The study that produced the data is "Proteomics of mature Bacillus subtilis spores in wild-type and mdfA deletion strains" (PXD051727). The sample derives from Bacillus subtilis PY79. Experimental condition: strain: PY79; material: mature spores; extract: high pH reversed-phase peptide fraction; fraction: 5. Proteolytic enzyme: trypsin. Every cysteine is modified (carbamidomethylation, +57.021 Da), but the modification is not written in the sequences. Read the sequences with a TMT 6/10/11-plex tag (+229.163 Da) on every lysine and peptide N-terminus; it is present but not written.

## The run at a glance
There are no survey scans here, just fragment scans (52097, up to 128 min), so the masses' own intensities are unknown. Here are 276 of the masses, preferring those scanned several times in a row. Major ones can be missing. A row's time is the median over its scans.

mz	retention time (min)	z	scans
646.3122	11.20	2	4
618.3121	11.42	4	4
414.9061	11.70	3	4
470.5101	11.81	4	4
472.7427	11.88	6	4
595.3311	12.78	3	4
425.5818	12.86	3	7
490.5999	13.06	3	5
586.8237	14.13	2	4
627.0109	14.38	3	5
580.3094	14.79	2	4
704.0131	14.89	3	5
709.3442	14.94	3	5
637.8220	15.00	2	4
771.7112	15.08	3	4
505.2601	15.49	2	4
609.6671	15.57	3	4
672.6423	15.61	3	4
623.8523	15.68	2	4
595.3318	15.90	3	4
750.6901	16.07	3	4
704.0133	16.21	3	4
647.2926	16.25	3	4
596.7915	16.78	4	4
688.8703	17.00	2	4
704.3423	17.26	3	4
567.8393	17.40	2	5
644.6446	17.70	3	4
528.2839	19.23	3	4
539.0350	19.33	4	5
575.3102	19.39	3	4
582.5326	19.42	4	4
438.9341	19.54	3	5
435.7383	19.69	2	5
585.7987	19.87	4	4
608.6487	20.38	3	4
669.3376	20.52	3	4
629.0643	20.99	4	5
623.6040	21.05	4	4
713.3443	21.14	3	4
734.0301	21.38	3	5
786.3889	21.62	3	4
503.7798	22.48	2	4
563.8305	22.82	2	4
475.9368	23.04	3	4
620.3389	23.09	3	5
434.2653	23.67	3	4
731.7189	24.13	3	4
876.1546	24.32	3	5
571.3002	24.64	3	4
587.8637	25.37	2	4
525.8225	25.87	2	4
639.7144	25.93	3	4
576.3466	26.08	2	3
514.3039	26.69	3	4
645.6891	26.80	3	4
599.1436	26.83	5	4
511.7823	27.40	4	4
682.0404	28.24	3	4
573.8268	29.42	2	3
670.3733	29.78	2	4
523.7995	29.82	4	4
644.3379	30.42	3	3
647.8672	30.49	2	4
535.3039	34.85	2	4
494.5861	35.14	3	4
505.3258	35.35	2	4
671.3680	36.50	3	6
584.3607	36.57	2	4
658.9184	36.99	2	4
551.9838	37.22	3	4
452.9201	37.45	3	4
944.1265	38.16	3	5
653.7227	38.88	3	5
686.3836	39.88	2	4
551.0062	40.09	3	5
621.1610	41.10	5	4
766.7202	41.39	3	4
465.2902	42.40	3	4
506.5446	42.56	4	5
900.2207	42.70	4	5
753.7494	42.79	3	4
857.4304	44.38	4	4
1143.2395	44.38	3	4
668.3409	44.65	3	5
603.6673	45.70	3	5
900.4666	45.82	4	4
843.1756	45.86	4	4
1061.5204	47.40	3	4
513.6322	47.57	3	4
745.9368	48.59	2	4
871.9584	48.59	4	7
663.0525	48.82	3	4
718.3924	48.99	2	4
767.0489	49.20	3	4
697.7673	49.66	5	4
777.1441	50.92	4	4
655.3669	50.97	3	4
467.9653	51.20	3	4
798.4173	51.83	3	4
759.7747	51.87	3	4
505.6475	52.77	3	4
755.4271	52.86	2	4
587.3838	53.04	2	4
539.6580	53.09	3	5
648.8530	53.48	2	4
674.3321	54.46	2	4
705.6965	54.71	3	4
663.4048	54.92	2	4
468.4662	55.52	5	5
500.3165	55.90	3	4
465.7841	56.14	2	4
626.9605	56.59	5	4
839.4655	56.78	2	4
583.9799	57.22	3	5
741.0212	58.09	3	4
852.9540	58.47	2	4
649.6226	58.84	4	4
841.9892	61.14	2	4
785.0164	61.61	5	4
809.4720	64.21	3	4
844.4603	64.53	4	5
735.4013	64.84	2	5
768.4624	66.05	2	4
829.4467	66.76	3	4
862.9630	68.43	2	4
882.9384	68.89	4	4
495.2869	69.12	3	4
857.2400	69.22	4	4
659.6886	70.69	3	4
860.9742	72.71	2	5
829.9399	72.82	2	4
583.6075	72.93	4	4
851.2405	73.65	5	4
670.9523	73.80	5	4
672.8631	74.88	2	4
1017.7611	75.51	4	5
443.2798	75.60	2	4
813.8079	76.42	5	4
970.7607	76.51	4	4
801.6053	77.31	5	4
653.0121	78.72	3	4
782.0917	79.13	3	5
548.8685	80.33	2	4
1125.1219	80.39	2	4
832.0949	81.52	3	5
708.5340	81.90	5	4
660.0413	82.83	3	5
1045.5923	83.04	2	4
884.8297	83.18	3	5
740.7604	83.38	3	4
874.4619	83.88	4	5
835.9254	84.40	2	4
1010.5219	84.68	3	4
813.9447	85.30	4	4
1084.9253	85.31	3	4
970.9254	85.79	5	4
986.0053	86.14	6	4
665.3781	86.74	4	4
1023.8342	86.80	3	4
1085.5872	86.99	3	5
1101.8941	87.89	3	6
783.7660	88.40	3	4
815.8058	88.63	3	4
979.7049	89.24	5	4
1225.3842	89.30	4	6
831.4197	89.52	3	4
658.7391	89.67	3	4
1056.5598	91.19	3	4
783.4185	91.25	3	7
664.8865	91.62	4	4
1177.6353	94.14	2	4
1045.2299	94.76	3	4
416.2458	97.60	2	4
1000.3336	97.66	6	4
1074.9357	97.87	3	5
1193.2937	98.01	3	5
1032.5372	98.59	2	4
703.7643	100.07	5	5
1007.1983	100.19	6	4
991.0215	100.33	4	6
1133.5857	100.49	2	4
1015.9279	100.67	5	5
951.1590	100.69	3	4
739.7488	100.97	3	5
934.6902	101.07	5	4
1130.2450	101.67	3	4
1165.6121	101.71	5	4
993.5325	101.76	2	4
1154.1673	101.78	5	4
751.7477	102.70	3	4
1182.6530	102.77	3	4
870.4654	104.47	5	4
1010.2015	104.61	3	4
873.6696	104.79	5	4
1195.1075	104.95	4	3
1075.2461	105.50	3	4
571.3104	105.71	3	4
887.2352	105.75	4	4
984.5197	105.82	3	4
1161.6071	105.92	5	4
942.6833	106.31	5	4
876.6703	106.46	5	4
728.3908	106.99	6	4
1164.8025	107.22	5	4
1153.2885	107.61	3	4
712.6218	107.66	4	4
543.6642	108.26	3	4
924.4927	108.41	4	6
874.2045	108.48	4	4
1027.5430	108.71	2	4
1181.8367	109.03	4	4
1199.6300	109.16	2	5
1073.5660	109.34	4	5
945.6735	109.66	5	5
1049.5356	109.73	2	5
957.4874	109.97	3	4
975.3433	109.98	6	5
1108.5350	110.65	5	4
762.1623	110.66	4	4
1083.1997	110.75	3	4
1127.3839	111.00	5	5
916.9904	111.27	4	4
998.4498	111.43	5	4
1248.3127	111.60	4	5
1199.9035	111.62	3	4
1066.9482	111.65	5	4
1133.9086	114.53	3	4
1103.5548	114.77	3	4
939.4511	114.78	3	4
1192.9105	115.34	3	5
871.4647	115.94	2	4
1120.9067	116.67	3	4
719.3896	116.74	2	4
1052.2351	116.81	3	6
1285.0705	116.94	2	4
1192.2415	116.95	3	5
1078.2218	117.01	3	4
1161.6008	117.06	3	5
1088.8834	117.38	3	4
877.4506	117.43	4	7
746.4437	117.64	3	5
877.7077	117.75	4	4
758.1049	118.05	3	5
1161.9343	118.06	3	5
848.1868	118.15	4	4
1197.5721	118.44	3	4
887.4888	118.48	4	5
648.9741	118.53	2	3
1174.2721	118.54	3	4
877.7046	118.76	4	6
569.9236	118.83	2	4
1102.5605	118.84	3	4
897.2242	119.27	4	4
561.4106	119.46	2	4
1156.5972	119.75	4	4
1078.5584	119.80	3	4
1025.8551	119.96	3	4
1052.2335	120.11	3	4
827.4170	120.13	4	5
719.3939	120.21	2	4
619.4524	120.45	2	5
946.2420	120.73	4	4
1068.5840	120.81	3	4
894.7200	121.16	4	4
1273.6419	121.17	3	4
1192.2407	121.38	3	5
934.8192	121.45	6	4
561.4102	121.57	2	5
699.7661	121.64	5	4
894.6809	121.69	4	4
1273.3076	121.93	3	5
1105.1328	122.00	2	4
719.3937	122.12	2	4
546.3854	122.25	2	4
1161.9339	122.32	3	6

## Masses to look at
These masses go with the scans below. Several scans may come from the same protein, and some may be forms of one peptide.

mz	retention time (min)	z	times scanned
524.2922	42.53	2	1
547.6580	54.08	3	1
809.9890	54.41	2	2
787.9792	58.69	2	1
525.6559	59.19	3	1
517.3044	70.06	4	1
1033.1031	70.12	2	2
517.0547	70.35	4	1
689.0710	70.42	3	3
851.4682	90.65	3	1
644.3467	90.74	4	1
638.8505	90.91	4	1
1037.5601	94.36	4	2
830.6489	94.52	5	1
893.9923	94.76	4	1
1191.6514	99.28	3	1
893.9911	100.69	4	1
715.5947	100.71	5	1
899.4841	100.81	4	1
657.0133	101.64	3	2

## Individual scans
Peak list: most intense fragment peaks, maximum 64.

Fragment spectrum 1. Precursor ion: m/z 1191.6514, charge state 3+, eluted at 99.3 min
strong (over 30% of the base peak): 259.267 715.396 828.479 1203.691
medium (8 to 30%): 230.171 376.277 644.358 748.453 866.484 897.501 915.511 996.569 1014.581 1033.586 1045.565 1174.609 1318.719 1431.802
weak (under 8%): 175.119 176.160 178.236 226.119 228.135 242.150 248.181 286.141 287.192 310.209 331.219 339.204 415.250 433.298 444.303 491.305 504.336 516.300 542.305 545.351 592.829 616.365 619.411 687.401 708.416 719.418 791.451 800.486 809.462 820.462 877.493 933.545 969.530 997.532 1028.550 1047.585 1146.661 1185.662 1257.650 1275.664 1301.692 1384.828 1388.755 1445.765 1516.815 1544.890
First choice: GQTQALSVCTLGALGDVQILDGLGVEESKR
Certainty: near certain, 99%
Source protein: Polyribonucleotide nucleotidyltransferase (pnp, P50849)
Assigned peaks: 175.12 [y1] | 228.14 [int(VQ)] | 230.17 [whole tag] | 242.15 [int(QI)] | 286.14 [int(LGD)] | 287.19 [b1] | 310.21 [y3²⁺] | 415.25 [b2] | 516.30 [b3] | 616.37 [a4] | 619.41 [y3] | 644.36 [b4] | 687.40 [a5] | 715.40 [b5] | 748.45 [y4] | 800.49 [a6] | 828.48 [b6] | 877.49 [y5] | 897.50 [b7-H2O] | 915.51 [b7] | 996.57 [b8-H2O] | 1014.58 [b8] | 1033.59 [y7] | 1146.66 [y8] | 1174.61 [b9] | 1203.69 [y9] | 1257.65 [b10-H2O] | 1275.66 [b10] | 1301.69 [y10-NH3] | 1318.72 [y10] | 1388.76 [b11] | 1431.80 [y11] | 1445.77 [b12] | 1516.82 [b13] | 1544.89 [y12]

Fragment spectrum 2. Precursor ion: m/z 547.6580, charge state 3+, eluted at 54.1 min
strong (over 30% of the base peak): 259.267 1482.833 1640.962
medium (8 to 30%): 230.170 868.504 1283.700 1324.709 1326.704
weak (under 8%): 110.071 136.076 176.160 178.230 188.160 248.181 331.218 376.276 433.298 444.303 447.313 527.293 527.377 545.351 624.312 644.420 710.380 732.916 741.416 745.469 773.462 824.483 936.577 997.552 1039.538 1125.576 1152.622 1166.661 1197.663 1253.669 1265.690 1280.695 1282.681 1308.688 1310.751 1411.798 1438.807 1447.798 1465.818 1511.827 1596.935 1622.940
First choice: none found

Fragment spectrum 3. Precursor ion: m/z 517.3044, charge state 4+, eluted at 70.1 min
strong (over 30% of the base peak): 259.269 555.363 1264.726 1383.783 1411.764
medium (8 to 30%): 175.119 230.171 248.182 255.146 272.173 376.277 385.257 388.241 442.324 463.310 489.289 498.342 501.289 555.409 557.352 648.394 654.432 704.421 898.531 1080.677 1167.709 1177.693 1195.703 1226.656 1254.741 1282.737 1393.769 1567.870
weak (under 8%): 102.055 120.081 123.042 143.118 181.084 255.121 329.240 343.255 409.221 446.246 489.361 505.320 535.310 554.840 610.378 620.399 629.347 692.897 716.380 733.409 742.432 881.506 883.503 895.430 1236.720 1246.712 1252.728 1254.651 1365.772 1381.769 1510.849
First choice: GVDQIRPLSSEVGLLPR selected as M+1
Certainty: near certain, 99%
Source protein: Polyribonucleotide nucleotidyltransferase (pnp, P50849)
Assigned peaks: 102.06 [Imm-E] | 175.12 [y1] | 230.17 [whole tag] | 255.15 [y2-NH3] | 272.17 [y2] | 385.26 [y3] | 489.29 [b7-H2O²⁺] | 498.34 [y4] | 501.29 [b3] | 554.84 [b8²⁺] | 555.36 [y5] | 629.35 [b4] | 654.43 [y6] | 742.43 [b5] | 881.51 [b6-NH3] | 898.53 [b6] | 1167.71 [a9] | 1177.69 [b9-H2O] | 1195.70 [b9] | 1254.74 [a10] | 1264.73 [b10-H2O] | 1282.74 [b10] | 1393.77 [b11-H2O] | 1510.85 [b12] | 1567.87 [b13]

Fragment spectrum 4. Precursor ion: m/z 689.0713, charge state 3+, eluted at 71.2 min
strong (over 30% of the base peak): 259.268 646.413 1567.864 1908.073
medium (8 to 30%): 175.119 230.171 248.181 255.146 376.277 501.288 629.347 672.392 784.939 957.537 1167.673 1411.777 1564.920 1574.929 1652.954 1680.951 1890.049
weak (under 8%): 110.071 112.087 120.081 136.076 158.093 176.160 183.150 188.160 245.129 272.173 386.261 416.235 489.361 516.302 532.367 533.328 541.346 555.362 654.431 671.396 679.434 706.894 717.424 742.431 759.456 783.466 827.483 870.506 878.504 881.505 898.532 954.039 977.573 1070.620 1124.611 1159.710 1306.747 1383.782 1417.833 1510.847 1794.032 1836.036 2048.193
First choice: GVDQIRPLSSEVGLLPR
Certainty: near certain, 99%
Source protein: Polyribonucleotide nucleotidyltransferase (pnp, P50849)
Assigned peaks: 112.09 [Imm-R-NH3] | 158.09 [y1-NH3] | 175.12 [y1] | 230.17 [whole tag] | 255.15 [y2-NH3] | 272.17 [y2] | 386.26 [b2] | 501.29 [b3] | 555.36 [y5] | 629.35 [b4] | 654.43 [y6] | 742.43 [b5] | 870.51 [y8] | 881.51 [b6-NH3] | 898.53 [b6] | 957.54 [y9] | 977.57 [b7-H2O] | 1070.62 [y10] | 1167.67 [y11] | 1306.75 [y12-NH3] | 1383.78 [a11] | 1411.78 [b11] | 1510.85 [b12] | 1564.92 [y14] | 1567.86 [b13] | 1652.95 [a14] | 1680.95 [b14] | 1794.03 [b15]

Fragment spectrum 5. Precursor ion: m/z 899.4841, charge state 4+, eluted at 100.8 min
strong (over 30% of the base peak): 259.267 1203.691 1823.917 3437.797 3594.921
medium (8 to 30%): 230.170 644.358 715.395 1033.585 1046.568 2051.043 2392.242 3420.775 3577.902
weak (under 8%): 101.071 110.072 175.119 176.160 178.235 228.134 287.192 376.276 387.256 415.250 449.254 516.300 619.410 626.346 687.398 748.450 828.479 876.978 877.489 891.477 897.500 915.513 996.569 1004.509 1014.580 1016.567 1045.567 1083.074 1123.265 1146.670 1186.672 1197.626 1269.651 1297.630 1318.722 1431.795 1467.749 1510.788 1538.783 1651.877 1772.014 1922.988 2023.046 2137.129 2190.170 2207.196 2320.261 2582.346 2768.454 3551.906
First choice: no reliable match

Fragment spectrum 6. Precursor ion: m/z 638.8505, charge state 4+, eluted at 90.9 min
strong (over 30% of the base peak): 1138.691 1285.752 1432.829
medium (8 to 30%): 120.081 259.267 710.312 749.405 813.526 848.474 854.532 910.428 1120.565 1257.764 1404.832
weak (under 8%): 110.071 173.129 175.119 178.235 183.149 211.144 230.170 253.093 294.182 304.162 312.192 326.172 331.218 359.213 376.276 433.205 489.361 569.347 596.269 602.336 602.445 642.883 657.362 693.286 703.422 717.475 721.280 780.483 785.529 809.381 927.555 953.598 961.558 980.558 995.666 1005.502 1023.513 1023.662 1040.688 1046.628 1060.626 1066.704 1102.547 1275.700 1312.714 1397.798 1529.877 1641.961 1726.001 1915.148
First choice: EPKPLDFFPLTVNYEER
Certainty: near certain, 99%
Source protein: Polyribonucleotide nucleotidyltransferase (pnp, P50849)
Assigned peaks: 120.08 [Imm-F] | 175.12 [y1] | 183.15 [int(PL-CO)] | 211.14 [int(PL)] | 230.17 [whole tag] | 294.18 [int(PLT-H2O)] | 304.16 [y2] | 312.19 [int(PLT)] | 326.17 [int(PLD)] | 331.22 [a1] | 359.21 [b1] | 433.21 [y3] | 596.27 [y4] | 693.29 [y5-NH3] | 710.31 [y5] | 780.48 [int(PKPLD)] | 785.53 [a3] | 809.38 [y6] | 813.53 [b3] | 910.43 [y7] | 927.56 [int(PKPLDF)] | 995.67 [a5] | 1005.50 [y8-H2O] | 1023.51 [y8] | 1023.66 [b5] | 1102.55 [y9-H2O] | 1120.57 [y9] | 1138.69 [b6] | 1257.76 [a7] | 1285.75 [b7] | 1404.83 [a8] | 1432.83 [b8] | 1529.88 [b9] | 1726.00 [b11-H2O]

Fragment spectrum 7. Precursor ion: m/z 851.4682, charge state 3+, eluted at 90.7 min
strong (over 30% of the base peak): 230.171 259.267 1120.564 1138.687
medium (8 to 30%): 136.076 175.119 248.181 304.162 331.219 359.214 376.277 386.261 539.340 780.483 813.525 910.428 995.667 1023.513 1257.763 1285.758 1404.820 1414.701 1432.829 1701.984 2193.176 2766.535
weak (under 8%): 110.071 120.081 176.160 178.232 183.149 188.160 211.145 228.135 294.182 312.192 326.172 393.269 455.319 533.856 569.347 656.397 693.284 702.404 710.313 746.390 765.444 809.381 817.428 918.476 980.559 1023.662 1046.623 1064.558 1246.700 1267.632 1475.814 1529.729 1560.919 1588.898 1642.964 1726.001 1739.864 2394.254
Same neutral mass as scan 6, at another charge and at about the same time. Shared peaks include scan 6's b8, y1, y2, y5, y6, y7, y8 and y9.
First choice: EPKPLDFFPLTVNYEER
Certainty: near certain, 99%
Source protein: Polyribonucleotide nucleotidyltransferase (pnp, P50849)
Assigned peaks: 120.08 [Imm-F] | 136.08 [Imm-Y] | 175.12 [y1] | 183.15 [int(PL-CO)] | 211.15 [int(PL)] | 230.17 [whole tag] | 294.18 [int(PLT-H2O)] | 304.16 [y2] | 312.19 [int(PLT)] | 326.17 [int(PLD)] | 331.22 [a1] | 359.21 [b1] | 455.32 [int(PK)] | 693.28 [y5-NH3] | 710.31 [y5] | 765.44 [b9²⁺] | 780.48 [int(PKPLD)] | 809.38 [y6] | 813.53 [b3] | 910.43 [y7] | 995.67 [a5] | 1023.51 [y8] | 1023.66 [b5] | 1120.56 [y9] | 1138.69 [b6] | 1257.76 [a7] | 1267.63 [y10] | 1285.76 [b7] | 1414.70 [y11] | 1432.83 [b8] | 1529.73 [y12] | 1642.96 [b10] | 1726.00 [b11-H2O] | 1739.86 [y14]

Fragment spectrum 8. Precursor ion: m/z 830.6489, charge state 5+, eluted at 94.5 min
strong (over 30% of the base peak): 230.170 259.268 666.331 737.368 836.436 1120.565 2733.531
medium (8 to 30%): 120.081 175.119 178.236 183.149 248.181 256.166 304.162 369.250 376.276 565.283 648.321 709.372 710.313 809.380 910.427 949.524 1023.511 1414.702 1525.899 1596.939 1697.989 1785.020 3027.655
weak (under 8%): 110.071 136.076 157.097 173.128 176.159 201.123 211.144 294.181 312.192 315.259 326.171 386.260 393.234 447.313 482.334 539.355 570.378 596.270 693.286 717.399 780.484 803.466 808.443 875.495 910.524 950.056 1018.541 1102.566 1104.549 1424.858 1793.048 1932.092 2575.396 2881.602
First choice: YGDTAVLSTATASKEPKPLDFFPLTVNYEER selected as M+2
Certainty: near certain, 99%
Source protein: Polyribonucleotide nucleotidyltransferase (pnp, P50849)
Assigned peaks: 120.08 [Imm-F] | 136.08 [Imm-Y] | 173.13 [int(LS-CO)] | 175.12 [y1] | 183.15 [int(PL-CO)] | 201.12 [int(LS)] | 211.14 [int(PL)] | 230.17 [whole tag] | 294.18 [int(PLT-H2O)] | 304.16 [y2] | 312.19 [int(PLT)] | 326.17 [int(PLD)] | 393.23 [b1] | 565.28 [b3] | 596.27 [y4] | 648.32 [b4-H2O] | 666.33 [b4] | 693.29 [y5-NH3] | 709.37 [a5] | 710.31 [y5] | 717.40 [y28⁵⁺] | 737.37 [b5] | 780.48 [int(PKPLD)] | 803.47 [b17³⁺] | 808.44 [a6] | 809.38 [y6] | 836.44 [b6] | 910.43 [y7] | 949.52 [b7] | 1018.54 [b8-H2O] | 1023.51 [y8] | 1120.57 [y9] | 1414.70 [y11] | 2733.53 [b20] | 3027.66 [b22]

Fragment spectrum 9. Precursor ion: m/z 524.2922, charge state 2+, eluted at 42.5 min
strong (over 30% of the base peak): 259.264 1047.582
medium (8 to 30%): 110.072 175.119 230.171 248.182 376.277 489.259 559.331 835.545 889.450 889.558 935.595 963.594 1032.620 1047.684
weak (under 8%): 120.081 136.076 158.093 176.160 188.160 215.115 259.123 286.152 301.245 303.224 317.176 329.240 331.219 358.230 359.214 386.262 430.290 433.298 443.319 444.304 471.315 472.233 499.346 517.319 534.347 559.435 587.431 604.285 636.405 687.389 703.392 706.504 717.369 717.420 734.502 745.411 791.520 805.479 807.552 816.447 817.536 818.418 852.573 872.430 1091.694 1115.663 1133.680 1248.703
First choice: TIDWAGR
Certainty: near certain, 99%
Source protein: Polyribonucleotide nucleotidyltransferase (pnp, P50849)
Assigned peaks: 158.09 [y1-NH3] | 175.12 [y1] | 215.12 [y2-NH3] | 230.17 [whole tag] | 286.15 [y3-NH3] | 303.22 [a1] | 331.22 [b1] | 444.30 [b2] | 472.23 [y4-NH3] | 489.26 [y4] | 559.33 [b3] | 604.29 [y5] | 717.37 [y6] | 717.42 [a4] | 745.41 [b4] | 816.45 [b5] | 1047.58 [precursor]

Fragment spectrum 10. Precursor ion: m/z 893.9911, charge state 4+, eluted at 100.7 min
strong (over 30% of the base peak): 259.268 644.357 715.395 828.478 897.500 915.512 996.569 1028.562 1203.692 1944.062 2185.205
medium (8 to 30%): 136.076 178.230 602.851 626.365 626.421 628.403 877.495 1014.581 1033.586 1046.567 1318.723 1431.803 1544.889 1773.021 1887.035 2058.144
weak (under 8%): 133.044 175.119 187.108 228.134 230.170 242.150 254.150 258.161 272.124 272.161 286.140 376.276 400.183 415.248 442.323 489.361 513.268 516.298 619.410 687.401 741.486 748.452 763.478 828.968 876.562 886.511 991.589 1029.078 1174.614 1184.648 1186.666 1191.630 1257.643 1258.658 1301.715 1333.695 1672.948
The same neutral mass as scan 1, in a different charge state. Shared peaks include that scan's y3, y4, y5, y7, y9, y10, y11 and y12.
First choice: GQTQALSVCTLGALGDVQILDGLGVEESKR
Certainty: near certain, 99%
Source protein: Polyribonucleotide nucleotidyltransferase (pnp, P50849)
Assigned peaks: 133.04 [Imm-C(cam)] | 175.12 [y1] | 187.11 [int(SV)] | 228.13 [int(VQ)] | 230.17 [whole tag] | 242.15 [int(QI)] | 254.15 [int(ALS-H2O)] | 272.12 [int(GDV)] | 272.16 [int(ALS)] | 286.14 [int(LGD)] | 400.18 [int(GDVQ)] | 415.25 [b2] | 516.30 [b3] | 619.41 [y3] | 644.36 [b4] | 687.40 [a5] | 715.40 [b5] | 748.45 [y4] | 828.48 [b6] | 877.50 [y5] | 886.51 [y14²⁺] | 897.50 [b7-H2O] | 915.51 [b7] | 996.57 [b8-H2O] | 1014.58 [b8] | 1029.08 [y17²⁺] | 1033.59 [y7] | 1174.61 [b9] | 1186.67 [y9-NH3] | 1203.69 [y9] | 1257.64 [b10-H2O] | 1318.72 [y10] | 1431.80 [y11] | 1544.89 [y12] | 1672.95 [y13] | 1887.04 [y15] | 1944.06 [y16] | 2185.21 [y19]

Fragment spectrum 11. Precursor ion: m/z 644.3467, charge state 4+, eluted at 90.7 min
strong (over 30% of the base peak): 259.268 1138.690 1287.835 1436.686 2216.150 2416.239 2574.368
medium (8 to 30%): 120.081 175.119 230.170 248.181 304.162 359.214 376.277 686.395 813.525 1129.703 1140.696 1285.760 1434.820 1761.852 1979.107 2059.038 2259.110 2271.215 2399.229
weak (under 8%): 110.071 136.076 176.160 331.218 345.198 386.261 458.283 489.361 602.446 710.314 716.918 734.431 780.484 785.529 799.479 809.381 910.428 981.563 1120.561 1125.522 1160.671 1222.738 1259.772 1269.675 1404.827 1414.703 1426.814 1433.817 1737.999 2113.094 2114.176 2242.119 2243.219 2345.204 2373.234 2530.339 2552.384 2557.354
Against scan 7, the neutral mass is about 21.97 Da heavier. Recurring here: that scan's b3, y1, y2, y5, y6, y7, y9 and y11. Moved by the same mass: that scan's b6 to 1160.67, y14 to 1761.85.
First choice: EPKPLDFFPLTVNYEER, carrying a sodium ion in place of a proton (+21.982 Da) at an undetermined site
Certainty: very likely, 90%
Source protein: Polyribonucleotide nucleotidyltransferase (pnp, P50849)
Assigned peaks: 120.08 [Imm-F] | 136.08 [Imm-Y] | 175.12 [y1] | 230.17 [whole tag] | 304.16 [y2] | 331.22 [a1] | 359.21 [b1] | 710.31 [y5] | 785.53 [a3] | 809.38 [y6] | 813.53 [b3] | 910.43 [y7] | 1120.56 [y9] | 1160.67 [b6] | 1414.70 [y11] | 1761.85 [y14] | 1979.11 [b13] | 2216.15 [y16] | 2243.22 [a15] | 2271.22 [b15] | 2574.37 [precursor]

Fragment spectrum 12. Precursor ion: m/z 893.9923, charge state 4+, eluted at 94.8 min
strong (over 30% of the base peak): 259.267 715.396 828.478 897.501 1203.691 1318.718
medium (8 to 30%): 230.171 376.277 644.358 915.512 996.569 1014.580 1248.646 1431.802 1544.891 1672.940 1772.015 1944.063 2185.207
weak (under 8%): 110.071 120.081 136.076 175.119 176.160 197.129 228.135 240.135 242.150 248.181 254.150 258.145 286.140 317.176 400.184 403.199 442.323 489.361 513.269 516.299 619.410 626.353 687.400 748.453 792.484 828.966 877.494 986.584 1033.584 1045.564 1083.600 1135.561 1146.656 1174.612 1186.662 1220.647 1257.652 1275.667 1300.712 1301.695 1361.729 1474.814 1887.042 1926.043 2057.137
Same precursor as scan 10, but 6 min earlier. Shared peaks include scan 10's y9, y10, y11, y12, y13, y15, y16 and y19.
First choice: GQTQALSVCTLGALGDVQILDGLGVEESKR
Certainty: near certain, 99%
Source protein: Polyribonucleotide nucleotidyltransferase (pnp, P50849)
Assigned peaks: 175.12 [y1] | 228.14 [int(VQ)] | 230.17 [whole tag] | 242.15 [int(QI)] | 286.14 [int(LGD)] | 400.18 [int(GDVQ)] | 516.30 [b3] | 619.41 [y3] | 626.35 [b4-H2O] | 644.36 [b4] | 687.40 [a5] | 715.40 [b5] | 748.45 [y4] | 828.48 [b6] | 877.49 [y5] | 897.50 [b7-H2O] | 915.51 [b7] | 986.58 [a8] | 996.57 [b8-H2O] | 1014.58 [b8] | 1033.58 [y7] | 1174.61 [b9] | 1186.66 [y9-NH3] | 1203.69 [y9] | 1257.65 [b10-H2O] | 1275.67 [b10] | 1300.71 [y10-H2O] | 1301.70 [y10-NH3] | 1318.72 [y10] | 1431.80 [y11] | 1544.89 [y12] | 1672.94 [y13] | 1772.02 [y14] | 1887.04 [y15] | 1926.04 [y16-H2O] | 1944.06 [y16] | 2057.14 [y17] | 2185.21 [y19]

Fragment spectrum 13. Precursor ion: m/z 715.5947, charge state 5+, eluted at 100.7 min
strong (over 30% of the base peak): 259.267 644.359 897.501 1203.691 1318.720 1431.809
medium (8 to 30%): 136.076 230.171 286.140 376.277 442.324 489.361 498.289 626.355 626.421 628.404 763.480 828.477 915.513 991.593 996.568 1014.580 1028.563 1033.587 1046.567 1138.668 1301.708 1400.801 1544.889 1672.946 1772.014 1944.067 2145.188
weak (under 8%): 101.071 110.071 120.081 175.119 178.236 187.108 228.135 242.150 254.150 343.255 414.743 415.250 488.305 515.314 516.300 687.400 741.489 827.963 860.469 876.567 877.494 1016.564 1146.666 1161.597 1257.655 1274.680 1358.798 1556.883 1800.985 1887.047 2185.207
First choice: GQTQALSVCTLGALGDVQILDGLGVEESKR selected as M+1
Certainty: near certain, 99%
Source protein: Polyribonucleotide nucleotidyltransferase (pnp, P50849)
Assigned peaks: 101.07 [Imm-Q] | 175.12 [y1] | 187.11 [int(SV)] | 228.14 [int(VQ)] | 230.17 [whole tag] | 242.15 [int(QI)] | 286.14 [int(LGD)] | 415.25 [b2] | 488.31 [a3] | 498.29 [b3-H2O] | 516.30 [b3] | 644.36 [b4] | 827.96 [y13-H2O²⁺] | 828.48 [b6] | 860.47 [y5-NH3] | 877.49 [y5] | 897.50 [b7-H2O] | 915.51 [b7] | 996.57 [b8-H2O] | 1014.58 [b8] | 1016.56 [y7-NH3] | 1033.59 [y7] | 1146.67 [y8] | 1203.69 [y9] | 1257.66 [b10-H2O] | 1318.72 [y10] | 1431.81 [y11] | 1544.89 [y12] | 1672.95 [y13] | 1772.01 [y14] | 1887.05 [y15] | 1944.07 [y16] | 2185.21 [y19]

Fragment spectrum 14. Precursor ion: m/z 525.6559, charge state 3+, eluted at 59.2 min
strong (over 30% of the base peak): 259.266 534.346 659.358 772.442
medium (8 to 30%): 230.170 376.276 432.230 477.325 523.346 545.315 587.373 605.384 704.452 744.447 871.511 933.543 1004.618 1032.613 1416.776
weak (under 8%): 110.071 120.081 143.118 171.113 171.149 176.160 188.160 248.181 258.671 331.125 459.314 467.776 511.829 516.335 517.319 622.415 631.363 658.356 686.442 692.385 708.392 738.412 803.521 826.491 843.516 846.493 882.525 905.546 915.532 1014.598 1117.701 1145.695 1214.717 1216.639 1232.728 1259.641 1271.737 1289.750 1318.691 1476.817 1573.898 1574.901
First choice: SDINLVVAGTK
Certainty: near certain, 99%
Source protein: Polyribonucleotide nucleotidyltransferase (pnp, P50849)
Assigned peaks: 143.12 [int(VA-CO)] | 171.11 [int(VA)] | 230.17 [whole tag] | 258.67 [y3-H2O²⁺] | 376.28 [y1] | 432.23 [b2] | 459.31 [y2-H2O] | 477.33 [y2] | 516.34 [y3-H2O] | 517.32 [a3] | 534.35 [y3] | 545.32 [b3] | 587.37 [y4-H2O] | 605.38 [y4] | 631.36 [a4] | 659.36 [b4] | 686.44 [y5-H2O] | 704.45 [y5] | 744.45 [a5] | 772.44 [b5] | 803.52 [y6] | 843.52 [a6] | 871.51 [b6]

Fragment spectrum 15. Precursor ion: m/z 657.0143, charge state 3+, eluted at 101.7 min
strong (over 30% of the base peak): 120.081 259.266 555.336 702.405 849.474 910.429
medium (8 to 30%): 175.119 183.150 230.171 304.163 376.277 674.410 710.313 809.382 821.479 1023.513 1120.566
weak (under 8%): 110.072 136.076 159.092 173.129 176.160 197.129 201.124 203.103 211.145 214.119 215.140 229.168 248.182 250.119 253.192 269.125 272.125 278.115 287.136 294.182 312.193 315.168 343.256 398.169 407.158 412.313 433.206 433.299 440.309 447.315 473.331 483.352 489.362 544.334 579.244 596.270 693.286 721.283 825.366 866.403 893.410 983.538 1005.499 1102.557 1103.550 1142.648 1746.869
Compared with scan 6, the neutral mass is about 583.35 Da lighter. Recurring here: that scan's y2, y3, y4, y5, y6, y7, y8 and y9. Shifted by that mass: scan 6's b5 to 440.31 (b2 here), b6 to 555.34 (b3 here), b7 to 702.41 (b4 here), b8 to 849.47 (b5 here).
First choice: PLDFFPLTVNYEER
Certainty: near certain, 99%
Source protein: Polyribonucleotide nucleotidyltransferase (pnp, P50849)
Assigned peaks: 120.08 [Imm-F] | 136.08 [Imm-Y] | 173.13 [int(TV-CO)] | 175.12 [y1] | 183.15 [int(PL-CO)] | 197.13 [int(LT-H2O)] | 201.12 [int(TV)] | 211.15 [int(PL)] | 214.12 [int(VN)] | 215.14 [int(LT)] | 230.17 [whole tag] | 250.12 [int(NY-CO)] | 278.12 [int(NY)] | 287.14 [y2-NH3] | 294.18 [int(PLT-H2O)] | 304.16 [y2] | 312.19 [int(PLT)] | 315.17 [int(TVN)] | 407.16 [int(NYE)] | 412.31 [a2] | 433.21 [y3] | 440.31 [b2] | 555.34 [b3] | 579.24 [y4-NH3] | 596.27 [y4] | 674.41 [a4] | 693.29 [y5-NH3] | 702.41 [b4] | 710.31 [y5] | 809.38 [y6] | 821.48 [a5] | 849.47 [b5] | 893.41 [y7-NH3] | 910.43 [y7] | 1005.50 [y8-H2O] | 1023.51 [y8] | 1102.56 [y9-H2O] | 1103.55 [y9-NH3] | 1120.57 [y9] | 1142.65 [b8-H2O]

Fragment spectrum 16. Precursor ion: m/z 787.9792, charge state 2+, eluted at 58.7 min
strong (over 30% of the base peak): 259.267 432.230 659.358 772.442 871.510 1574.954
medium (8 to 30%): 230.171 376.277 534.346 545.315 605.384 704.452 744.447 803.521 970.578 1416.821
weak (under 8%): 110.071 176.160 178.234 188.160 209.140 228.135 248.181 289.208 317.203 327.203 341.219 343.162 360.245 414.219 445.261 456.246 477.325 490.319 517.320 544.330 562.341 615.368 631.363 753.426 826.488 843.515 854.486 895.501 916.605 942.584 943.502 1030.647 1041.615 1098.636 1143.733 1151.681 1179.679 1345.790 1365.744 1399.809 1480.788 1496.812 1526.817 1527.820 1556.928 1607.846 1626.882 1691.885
The same neutral mass as scan 14, in a different charge state and at about the same time. Recurring here: scan 14's b5, b6, y1, y2, y3, y4, y5 and y6.
First choice: SDINLVVAGTK
Certainty: near certain, 99%
Source protein: Polyribonucleotide nucleotidyltransferase (pnp, P50849)
Assigned peaks: 228.14 [int(IN)] | 230.17 [whole tag] | 289.21 [a1] | 317.20 [b1] | 327.20 [int(NLV)] | 341.22 [int(INL)] | 343.16 [int(DIN)] | 376.28 [y1] | 414.22 [b2-H2O] | 432.23 [b2] | 456.25 [int(DINL)] | 477.33 [y2] | 517.32 [a3] | 534.35 [y3] | 545.32 [b3] | 605.38 [y4] | 631.36 [a4] | 659.36 [b4] | 704.45 [y5] | 744.45 [a5] | 772.44 [b5] | 803.52 [y6] | 843.52 [a6] | 854.49 [b6-NH3] | 871.51 [b6] | 916.61 [y7] | 942.58 [a7] | 970.58 [b7] | 1030.65 [y8] | 1041.62 [b8] | 1098.64 [b9] | 1143.73 [y9] | 1574.95 [precursor]

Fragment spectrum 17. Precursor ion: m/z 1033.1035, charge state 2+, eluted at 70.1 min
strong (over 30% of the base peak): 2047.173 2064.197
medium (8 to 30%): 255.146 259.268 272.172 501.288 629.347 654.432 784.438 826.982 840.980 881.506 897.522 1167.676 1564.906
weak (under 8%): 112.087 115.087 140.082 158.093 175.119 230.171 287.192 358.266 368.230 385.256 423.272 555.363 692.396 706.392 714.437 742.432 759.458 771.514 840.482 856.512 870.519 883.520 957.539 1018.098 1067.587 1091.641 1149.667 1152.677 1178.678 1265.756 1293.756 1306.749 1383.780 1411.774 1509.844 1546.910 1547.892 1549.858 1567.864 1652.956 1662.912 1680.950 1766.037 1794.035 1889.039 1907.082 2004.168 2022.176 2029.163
Same neutral mass as scan 4, in a different charge state. Shared peaks include scan 4's b14, b15, y1, y2, y5, y6, y9 and y11.
First choice: GVDQIRPLSSEVGLLPR
Certainty: near certain, 99%
Source protein: Polyribonucleotide nucleotidyltransferase (pnp, P50849)
Assigned peaks: 112.09 [Imm-R-NH3] | 158.09 [y1-NH3] | 175.12 [y1] | 230.17 [whole tag] | 255.15 [y2-NH3] | 272.17 [y2] | 287.19 [b1] | 358.27 [a2] | 368.23 [y3-NH3] | 385.26 [y3] | 501.29 [b3] | 555.36 [y5] | 629.35 [b4] | 654.43 [y6] | 706.39 [b11²⁺] | 714.44 [a5] | 742.43 [b5] | 784.44 [b13²⁺] | 840.48 [y15²⁺] | 840.98 [b14²⁺] | 881.51 [b6-NH3] | 897.52 [b15²⁺] | 957.54 [y9] | 1091.64 [b8-NH3] | 1149.67 [y11-H2O] | 1167.68 [y11] | 1178.68 [b9-NH3] | 1306.75 [y12-NH3] | 1383.78 [a11] | 1411.77 [b11] | 1546.91 [y14-H2O] | 1547.89 [y14-NH3] | 1549.86 [b13-H2O] | 1567.86 [b13] | 1652.96 [a14] | 1680.95 [b14] | 1766.04 [a15] | 1794.04 [b15]

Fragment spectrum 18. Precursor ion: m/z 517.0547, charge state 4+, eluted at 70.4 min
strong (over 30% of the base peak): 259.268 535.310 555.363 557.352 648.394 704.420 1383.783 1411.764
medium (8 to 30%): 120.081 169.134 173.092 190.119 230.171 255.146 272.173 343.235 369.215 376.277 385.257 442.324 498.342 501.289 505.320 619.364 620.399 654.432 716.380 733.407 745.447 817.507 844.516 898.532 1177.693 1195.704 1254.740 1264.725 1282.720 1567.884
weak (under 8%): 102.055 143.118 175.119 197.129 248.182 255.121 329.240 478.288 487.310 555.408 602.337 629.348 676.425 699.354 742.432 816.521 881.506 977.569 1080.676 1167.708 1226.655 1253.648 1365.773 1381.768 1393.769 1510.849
Same neutral mass as scan 4, in a different charge state. Recurring here: that scan's b4, b5, b6, b12, y1, y2, y5 and y6.
First choice: GVDQIRPLSSEVGLLPR
Certainty: near certain, 99%
Source protein: Polyribonucleotide nucleotidyltransferase (pnp, P50849)
Assigned peaks: 102.06 [Imm-E] | 175.12 [y1] | 230.17 [whole tag] | 255.15 [y2-NH3] | 272.17 [y2] | 385.26 [y3] | 498.34 [y4] | 501.29 [b3] | 555.36 [y5] | 629.35 [b4] | 654.43 [y6] | 742.43 [b5] | 881.51 [b6-NH3] | 898.53 [b6] | 977.57 [b7-H2O] | 1167.71 [a9] | 1177.69 [b9-H2O] | 1195.70 [b9] | 1264.73 [b10-H2O] | 1393.77 [b11-H2O] | 1510.85 [b12]

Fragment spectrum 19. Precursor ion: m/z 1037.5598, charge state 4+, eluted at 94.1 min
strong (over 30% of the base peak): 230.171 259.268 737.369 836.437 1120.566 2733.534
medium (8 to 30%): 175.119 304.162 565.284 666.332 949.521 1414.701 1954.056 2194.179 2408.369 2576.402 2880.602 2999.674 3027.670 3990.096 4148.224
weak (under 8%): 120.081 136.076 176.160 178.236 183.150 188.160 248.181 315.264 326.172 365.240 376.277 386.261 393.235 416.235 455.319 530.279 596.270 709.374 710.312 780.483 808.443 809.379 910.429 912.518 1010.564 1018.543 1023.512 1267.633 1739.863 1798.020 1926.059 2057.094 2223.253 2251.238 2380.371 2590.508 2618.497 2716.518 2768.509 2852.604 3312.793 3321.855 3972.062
Compared with scan 7, this peptide measures about 1594.83 Da heavier. The peaks in common include scan 7's y5, y6, y7, y8, y9, y10, y11 and y14. Moved by the same mass: scan 7's b1 to 1954.06 (b15 here), b3 to 2408.37 (b17 here), b5 to 2618.50 (b19 here), b6 to 2733.53 (b20 here), b7 to 2880.60 (b21 here).
First choice: YGDTAVLSTATASKEPKPLDFFPLTVNYEER
Certainty: near certain, 99%
Source protein: Polyribonucleotide nucleotidyltransferase (pnp, P50849)
Assigned peaks: 120.08 [Imm-F] | 136.08 [Imm-Y] | 175.12 [y1] | 230.17 [whole tag] | 304.16 [y2] | 326.17 [int(PLD)] | 365.24 [a1] | 393.24 [b1] | 455.32 [int(PK)] | 565.28 [b3] | 596.27 [y4] | 666.33 [b4] | 709.37 [a5] | 710.31 [y5] | 737.37 [b5] | 780.48 [int(PKPLD)] | 808.44 [a6] | 809.38 [y6] | 836.44 [b6] | 910.43 [y7] | 949.52 [b7] | 1018.54 [b8-H2O] | 1023.51 [y8] | 1120.57 [y9] | 1267.63 [y10] | 1414.70 [y11] | 1739.86 [y14] | 1926.06 [a15] | 1954.06 [b15] | 2194.18 [y16] | 2380.37 [a17] | 2408.37 [b17] | 2590.51 [a19] | 2618.50 [b19] | 2716.52 [b20-NH3] | 2733.53 [b20] | 2852.60 [a21] | 2880.60 [b21] | 2999.67 [a22] | 3027.67 [b22] | 3321.86 [b25-NH3]

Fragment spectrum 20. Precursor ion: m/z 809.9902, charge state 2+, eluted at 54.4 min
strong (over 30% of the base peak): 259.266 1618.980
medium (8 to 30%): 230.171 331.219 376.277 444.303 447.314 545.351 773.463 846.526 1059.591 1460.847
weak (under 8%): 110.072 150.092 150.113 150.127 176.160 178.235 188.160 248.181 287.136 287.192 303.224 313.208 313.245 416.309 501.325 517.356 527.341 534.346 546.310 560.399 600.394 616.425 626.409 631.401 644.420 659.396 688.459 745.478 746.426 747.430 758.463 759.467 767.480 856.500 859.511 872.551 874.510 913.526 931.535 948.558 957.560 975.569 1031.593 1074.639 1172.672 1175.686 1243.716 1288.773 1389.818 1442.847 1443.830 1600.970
First choice: TLTVETGQLAK
Certainty: near certain, 99%
Source protein: Polyribonucleotide nucleotidyltransferase (pnp, P50849)
Assigned peaks: 230.17 [whole tag] | 287.14 [int(TGQ)] | 303.22 [a1] | 331.22 [b1] | 376.28 [y1] | 416.31 [a2] | 444.30 [b2] | 447.31 [y2] | 517.36 [a3] | 527.34 [b3-H2O] | 545.35 [b3] | 560.40 [y3] | 616.43 [a4] | 626.41 [b4-H2O] | 644.42 [b4] | 688.46 [y4] | 745.48 [y5] | 773.46 [b5] | 846.53 [y6] | 856.50 [b6-H2O] | 874.51 [b6] | 913.53 [b7-H2O] | 931.54 [b7] | 957.56 [y7-H2O] | 975.57 [y7] | 1031.59 [a8] | 1059.59 [b8] | 1074.64 [y8] | 1172.67 [b9] | 1175.69 [y9] | 1243.72 [b10] | 1288.77 [y10] | 1618.98 [precursor]
Probable co-eluting peptide: TASGIVLPDSAK/2 at m/z 808.99, with 534.35 [y3] | 546.31 [b4] | 659.40 [b5] | 746.43 [y5] | 758.46 [b6] | 859.51 [y6]

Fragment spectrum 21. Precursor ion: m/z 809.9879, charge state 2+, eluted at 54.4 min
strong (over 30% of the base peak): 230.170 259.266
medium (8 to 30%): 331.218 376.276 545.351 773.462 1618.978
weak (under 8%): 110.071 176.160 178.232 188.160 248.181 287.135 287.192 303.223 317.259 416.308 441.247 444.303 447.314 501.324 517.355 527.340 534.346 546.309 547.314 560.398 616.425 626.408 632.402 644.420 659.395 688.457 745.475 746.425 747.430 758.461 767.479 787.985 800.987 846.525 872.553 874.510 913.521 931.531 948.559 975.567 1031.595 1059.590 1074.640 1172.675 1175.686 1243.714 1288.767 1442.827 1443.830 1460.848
Same precursor as scan 20 and at about the same time. Shared peaks include scan 20's y3, y4, y5, y6, y7, y8, y9 and y10.
First choice: TLTVETGQLAK
Certainty: very likely, 90%
Source protein: Polyribonucleotide nucleotidyltransferase (pnp, P50849)
Assigned peaks: 230.17 [whole tag] | 287.14 [int(TGQ)] | 303.22 [a1] | 331.22 [b1] | 376.28 [y1] | 416.31 [a2] | 444.30 [b2] | 447.31 [y2] | 517.36 [a3] | 527.34 [b3-H2O] | 545.35 [b3] | 560.40 [y3] | 616.43 [a4] | 626.41 [b4-H2O] | 644.42 [b4] | 688.46 [y4] | 745.48 [y5] | 773.46 [b5] | 800.99 [precursor-H2O²⁺] | 846.53 [y6] | 874.51 [b6] | 913.52 [b7-H2O] | 931.53 [b7] | 975.57 [y7] | 1031.60 [a8] | 1059.59 [b8] | 1074.64 [y8] | 1172.68 [b9] | 1175.69 [y9] | 1243.71 [b10] | 1288.77 [y10] | 1618.98 [precursor]

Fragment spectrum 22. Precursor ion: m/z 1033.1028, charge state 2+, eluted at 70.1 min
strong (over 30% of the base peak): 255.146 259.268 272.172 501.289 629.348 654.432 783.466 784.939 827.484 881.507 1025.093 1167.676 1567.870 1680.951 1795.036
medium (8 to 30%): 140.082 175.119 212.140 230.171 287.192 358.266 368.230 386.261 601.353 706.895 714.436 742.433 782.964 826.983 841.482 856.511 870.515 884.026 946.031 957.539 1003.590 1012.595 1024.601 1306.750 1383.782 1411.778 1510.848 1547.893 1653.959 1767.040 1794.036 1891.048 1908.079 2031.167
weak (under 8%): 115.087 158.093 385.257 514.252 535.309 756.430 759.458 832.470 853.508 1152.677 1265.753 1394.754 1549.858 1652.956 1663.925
Same neutral mass as scan 4, in a different charge state. Shared peaks include scan 4's b14, b15, y1, y2, y6, y8, y9 and y11.
First choice: GVDQIRPLSSEVGLLPR
Certainty: near certain, 99%
Source protein: Polyribonucleotide nucleotidyltransferase (pnp, P50849)
Assigned peaks: 158.09 [y1-NH3] | 175.12 [y1] | 230.17 [whole tag] | 255.15 [y2-NH3] | 272.17 [y2] | 287.19 [b1] | 358.27 [a2] | 368.23 [y3-NH3] | 385.26 [y3] | 386.26 [b2] | 501.29 [b3] | 514.25 [int(PLSSE)] | 601.35 [a4] | 629.35 [b4] | 654.43 [y6] | 714.44 [a5] | 742.43 [b5] | 782.96 [y14²⁺] | 832.47 [b14-NH3²⁺] | 870.52 [y8] | 881.51 [b6-NH3] | 957.54 [y9] | 1024.60 [precursor-NH3²⁺] | 1167.68 [y11] | 1306.75 [y12-NH3] | 1383.78 [a11] | 1394.75 [b11-NH3] | 1411.78 [b11] | 1510.85 [b12] | 1547.89 [y14-NH3] | 1549.86 [b13-H2O] | 1567.87 [b13] | 1652.96 [a14] | 1653.96 [a14 isotope] | 1663.93 [b14-NH3] | 1680.95 [b14] | 1794.04 [b15]

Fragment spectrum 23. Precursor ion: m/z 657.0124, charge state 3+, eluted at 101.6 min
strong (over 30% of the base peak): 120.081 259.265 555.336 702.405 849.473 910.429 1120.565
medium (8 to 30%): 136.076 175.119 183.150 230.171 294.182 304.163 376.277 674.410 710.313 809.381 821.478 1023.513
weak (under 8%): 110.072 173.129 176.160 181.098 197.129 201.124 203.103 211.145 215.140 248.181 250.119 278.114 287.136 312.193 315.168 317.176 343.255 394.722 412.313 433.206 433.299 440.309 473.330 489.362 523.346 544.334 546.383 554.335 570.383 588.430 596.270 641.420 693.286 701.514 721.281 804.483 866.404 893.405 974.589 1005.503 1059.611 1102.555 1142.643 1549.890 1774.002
Same precursor as scan 15 and at about the same time. Recurring here: that scan's y2, y3, y4, y5, y6, y7, y8 and y9.
First choice: PLDFFPLTVNYEER
Certainty: near certain, 99%
Source protein: Polyribonucleotide nucleotidyltransferase (pnp, P50849)
Assigned peaks: 120.08 [Imm-F] | 136.08 [Imm-Y] | 173.13 [int(TV-CO)] | 175.12 [y1] | 183.15 [int(PL-CO)] | 197.13 [int(LT-H2O)] | 201.12 [int(TV)] | 211.15 [int(PL)] | 215.14 [int(LT)] | 230.17 [whole tag] | 250.12 [int(NY-CO)] | 278.11 [int(NY)] | 287.14 [y2-NH3] | 294.18 [int(PLT-H2O)] | 304.16 [y2] | 312.19 [int(PLT)] | 315.17 [int(TVN)] | 412.31 [a2] | 433.21 [y3] | 440.31 [b2] | 555.34 [b3] | 596.27 [y4] | 674.41 [a4] | 693.29 [y5-NH3] | 702.41 [b4] | 710.31 [y5] | 809.38 [y6] | 821.48 [a5] | 849.47 [b5] | 893.41 [y7-NH3] | 910.43 [y7] | 1005.50 [y8-H2O] | 1023.51 [y8] | 1059.61 [b7] | 1102.56 [y9-H2O] | 1120.57 [y9] | 1142.64 [b8-H2O]

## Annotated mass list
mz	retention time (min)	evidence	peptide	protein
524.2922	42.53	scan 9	TIDWAGR	pnp
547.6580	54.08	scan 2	unassigned	-
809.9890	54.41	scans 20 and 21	TLTVETGQLAK	pnp
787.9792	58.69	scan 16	SDINLVVAGTK	pnp
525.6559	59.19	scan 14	SDINLVVAGTK	pnp
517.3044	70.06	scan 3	GVDQIRPLSSEVGLLPR selected as M+1	pnp
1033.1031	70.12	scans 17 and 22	GVDQIRPLSSEVGLLPR	pnp
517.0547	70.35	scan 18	GVDQIRPLSSEVGLLPR	pnp
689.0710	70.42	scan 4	GVDQIRPLSSEVGLLPR	pnp
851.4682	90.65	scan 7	EPKPLDFFPLTVNYEER	pnp
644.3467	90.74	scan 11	EPKPLDFFPLTVNYEER with a sodium ion in place of a proton (+21.982 Da) (unlocalised)	pnp
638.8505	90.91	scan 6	EPKPLDFFPLTVNYEER	pnp
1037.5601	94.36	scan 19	YGDTAVLSTATASKEPKPLDFFPLTVNYEER	pnp
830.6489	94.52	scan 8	YGDTAVLSTATASKEPKPLDFFPLTVNYEER selected as M+2	pnp
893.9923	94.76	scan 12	GQTQALSVCTLGALGDVQILDGLGVEESKR	pnp
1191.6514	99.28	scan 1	GQTQALSVCTLGALGDVQILDGLGVEESKR	pnp
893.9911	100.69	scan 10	GQTQALSVCTLGALGDVQILDGLGVEESKR	pnp
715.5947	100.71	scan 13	GQTQALSVCTLGALGDVQILDGLGVEESKR selected as M+1	pnp
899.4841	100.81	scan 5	unassigned	-
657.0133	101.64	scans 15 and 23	PLDFFPLTVNYEER	pnp

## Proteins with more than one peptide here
- Scans 1, 3, 4, 6, 7, 8, 9, 10, 11, 12, 13, 14, 15, 16, 17, 18, 19, 20, 21, 22 and 23: 8 peptides of Polyribonucleotide nucleotidyltransferase (pnp, P50849). These scans cover residues 9-26, 36-66, 173-183, 321-337 and 347-376 of its 705 residues.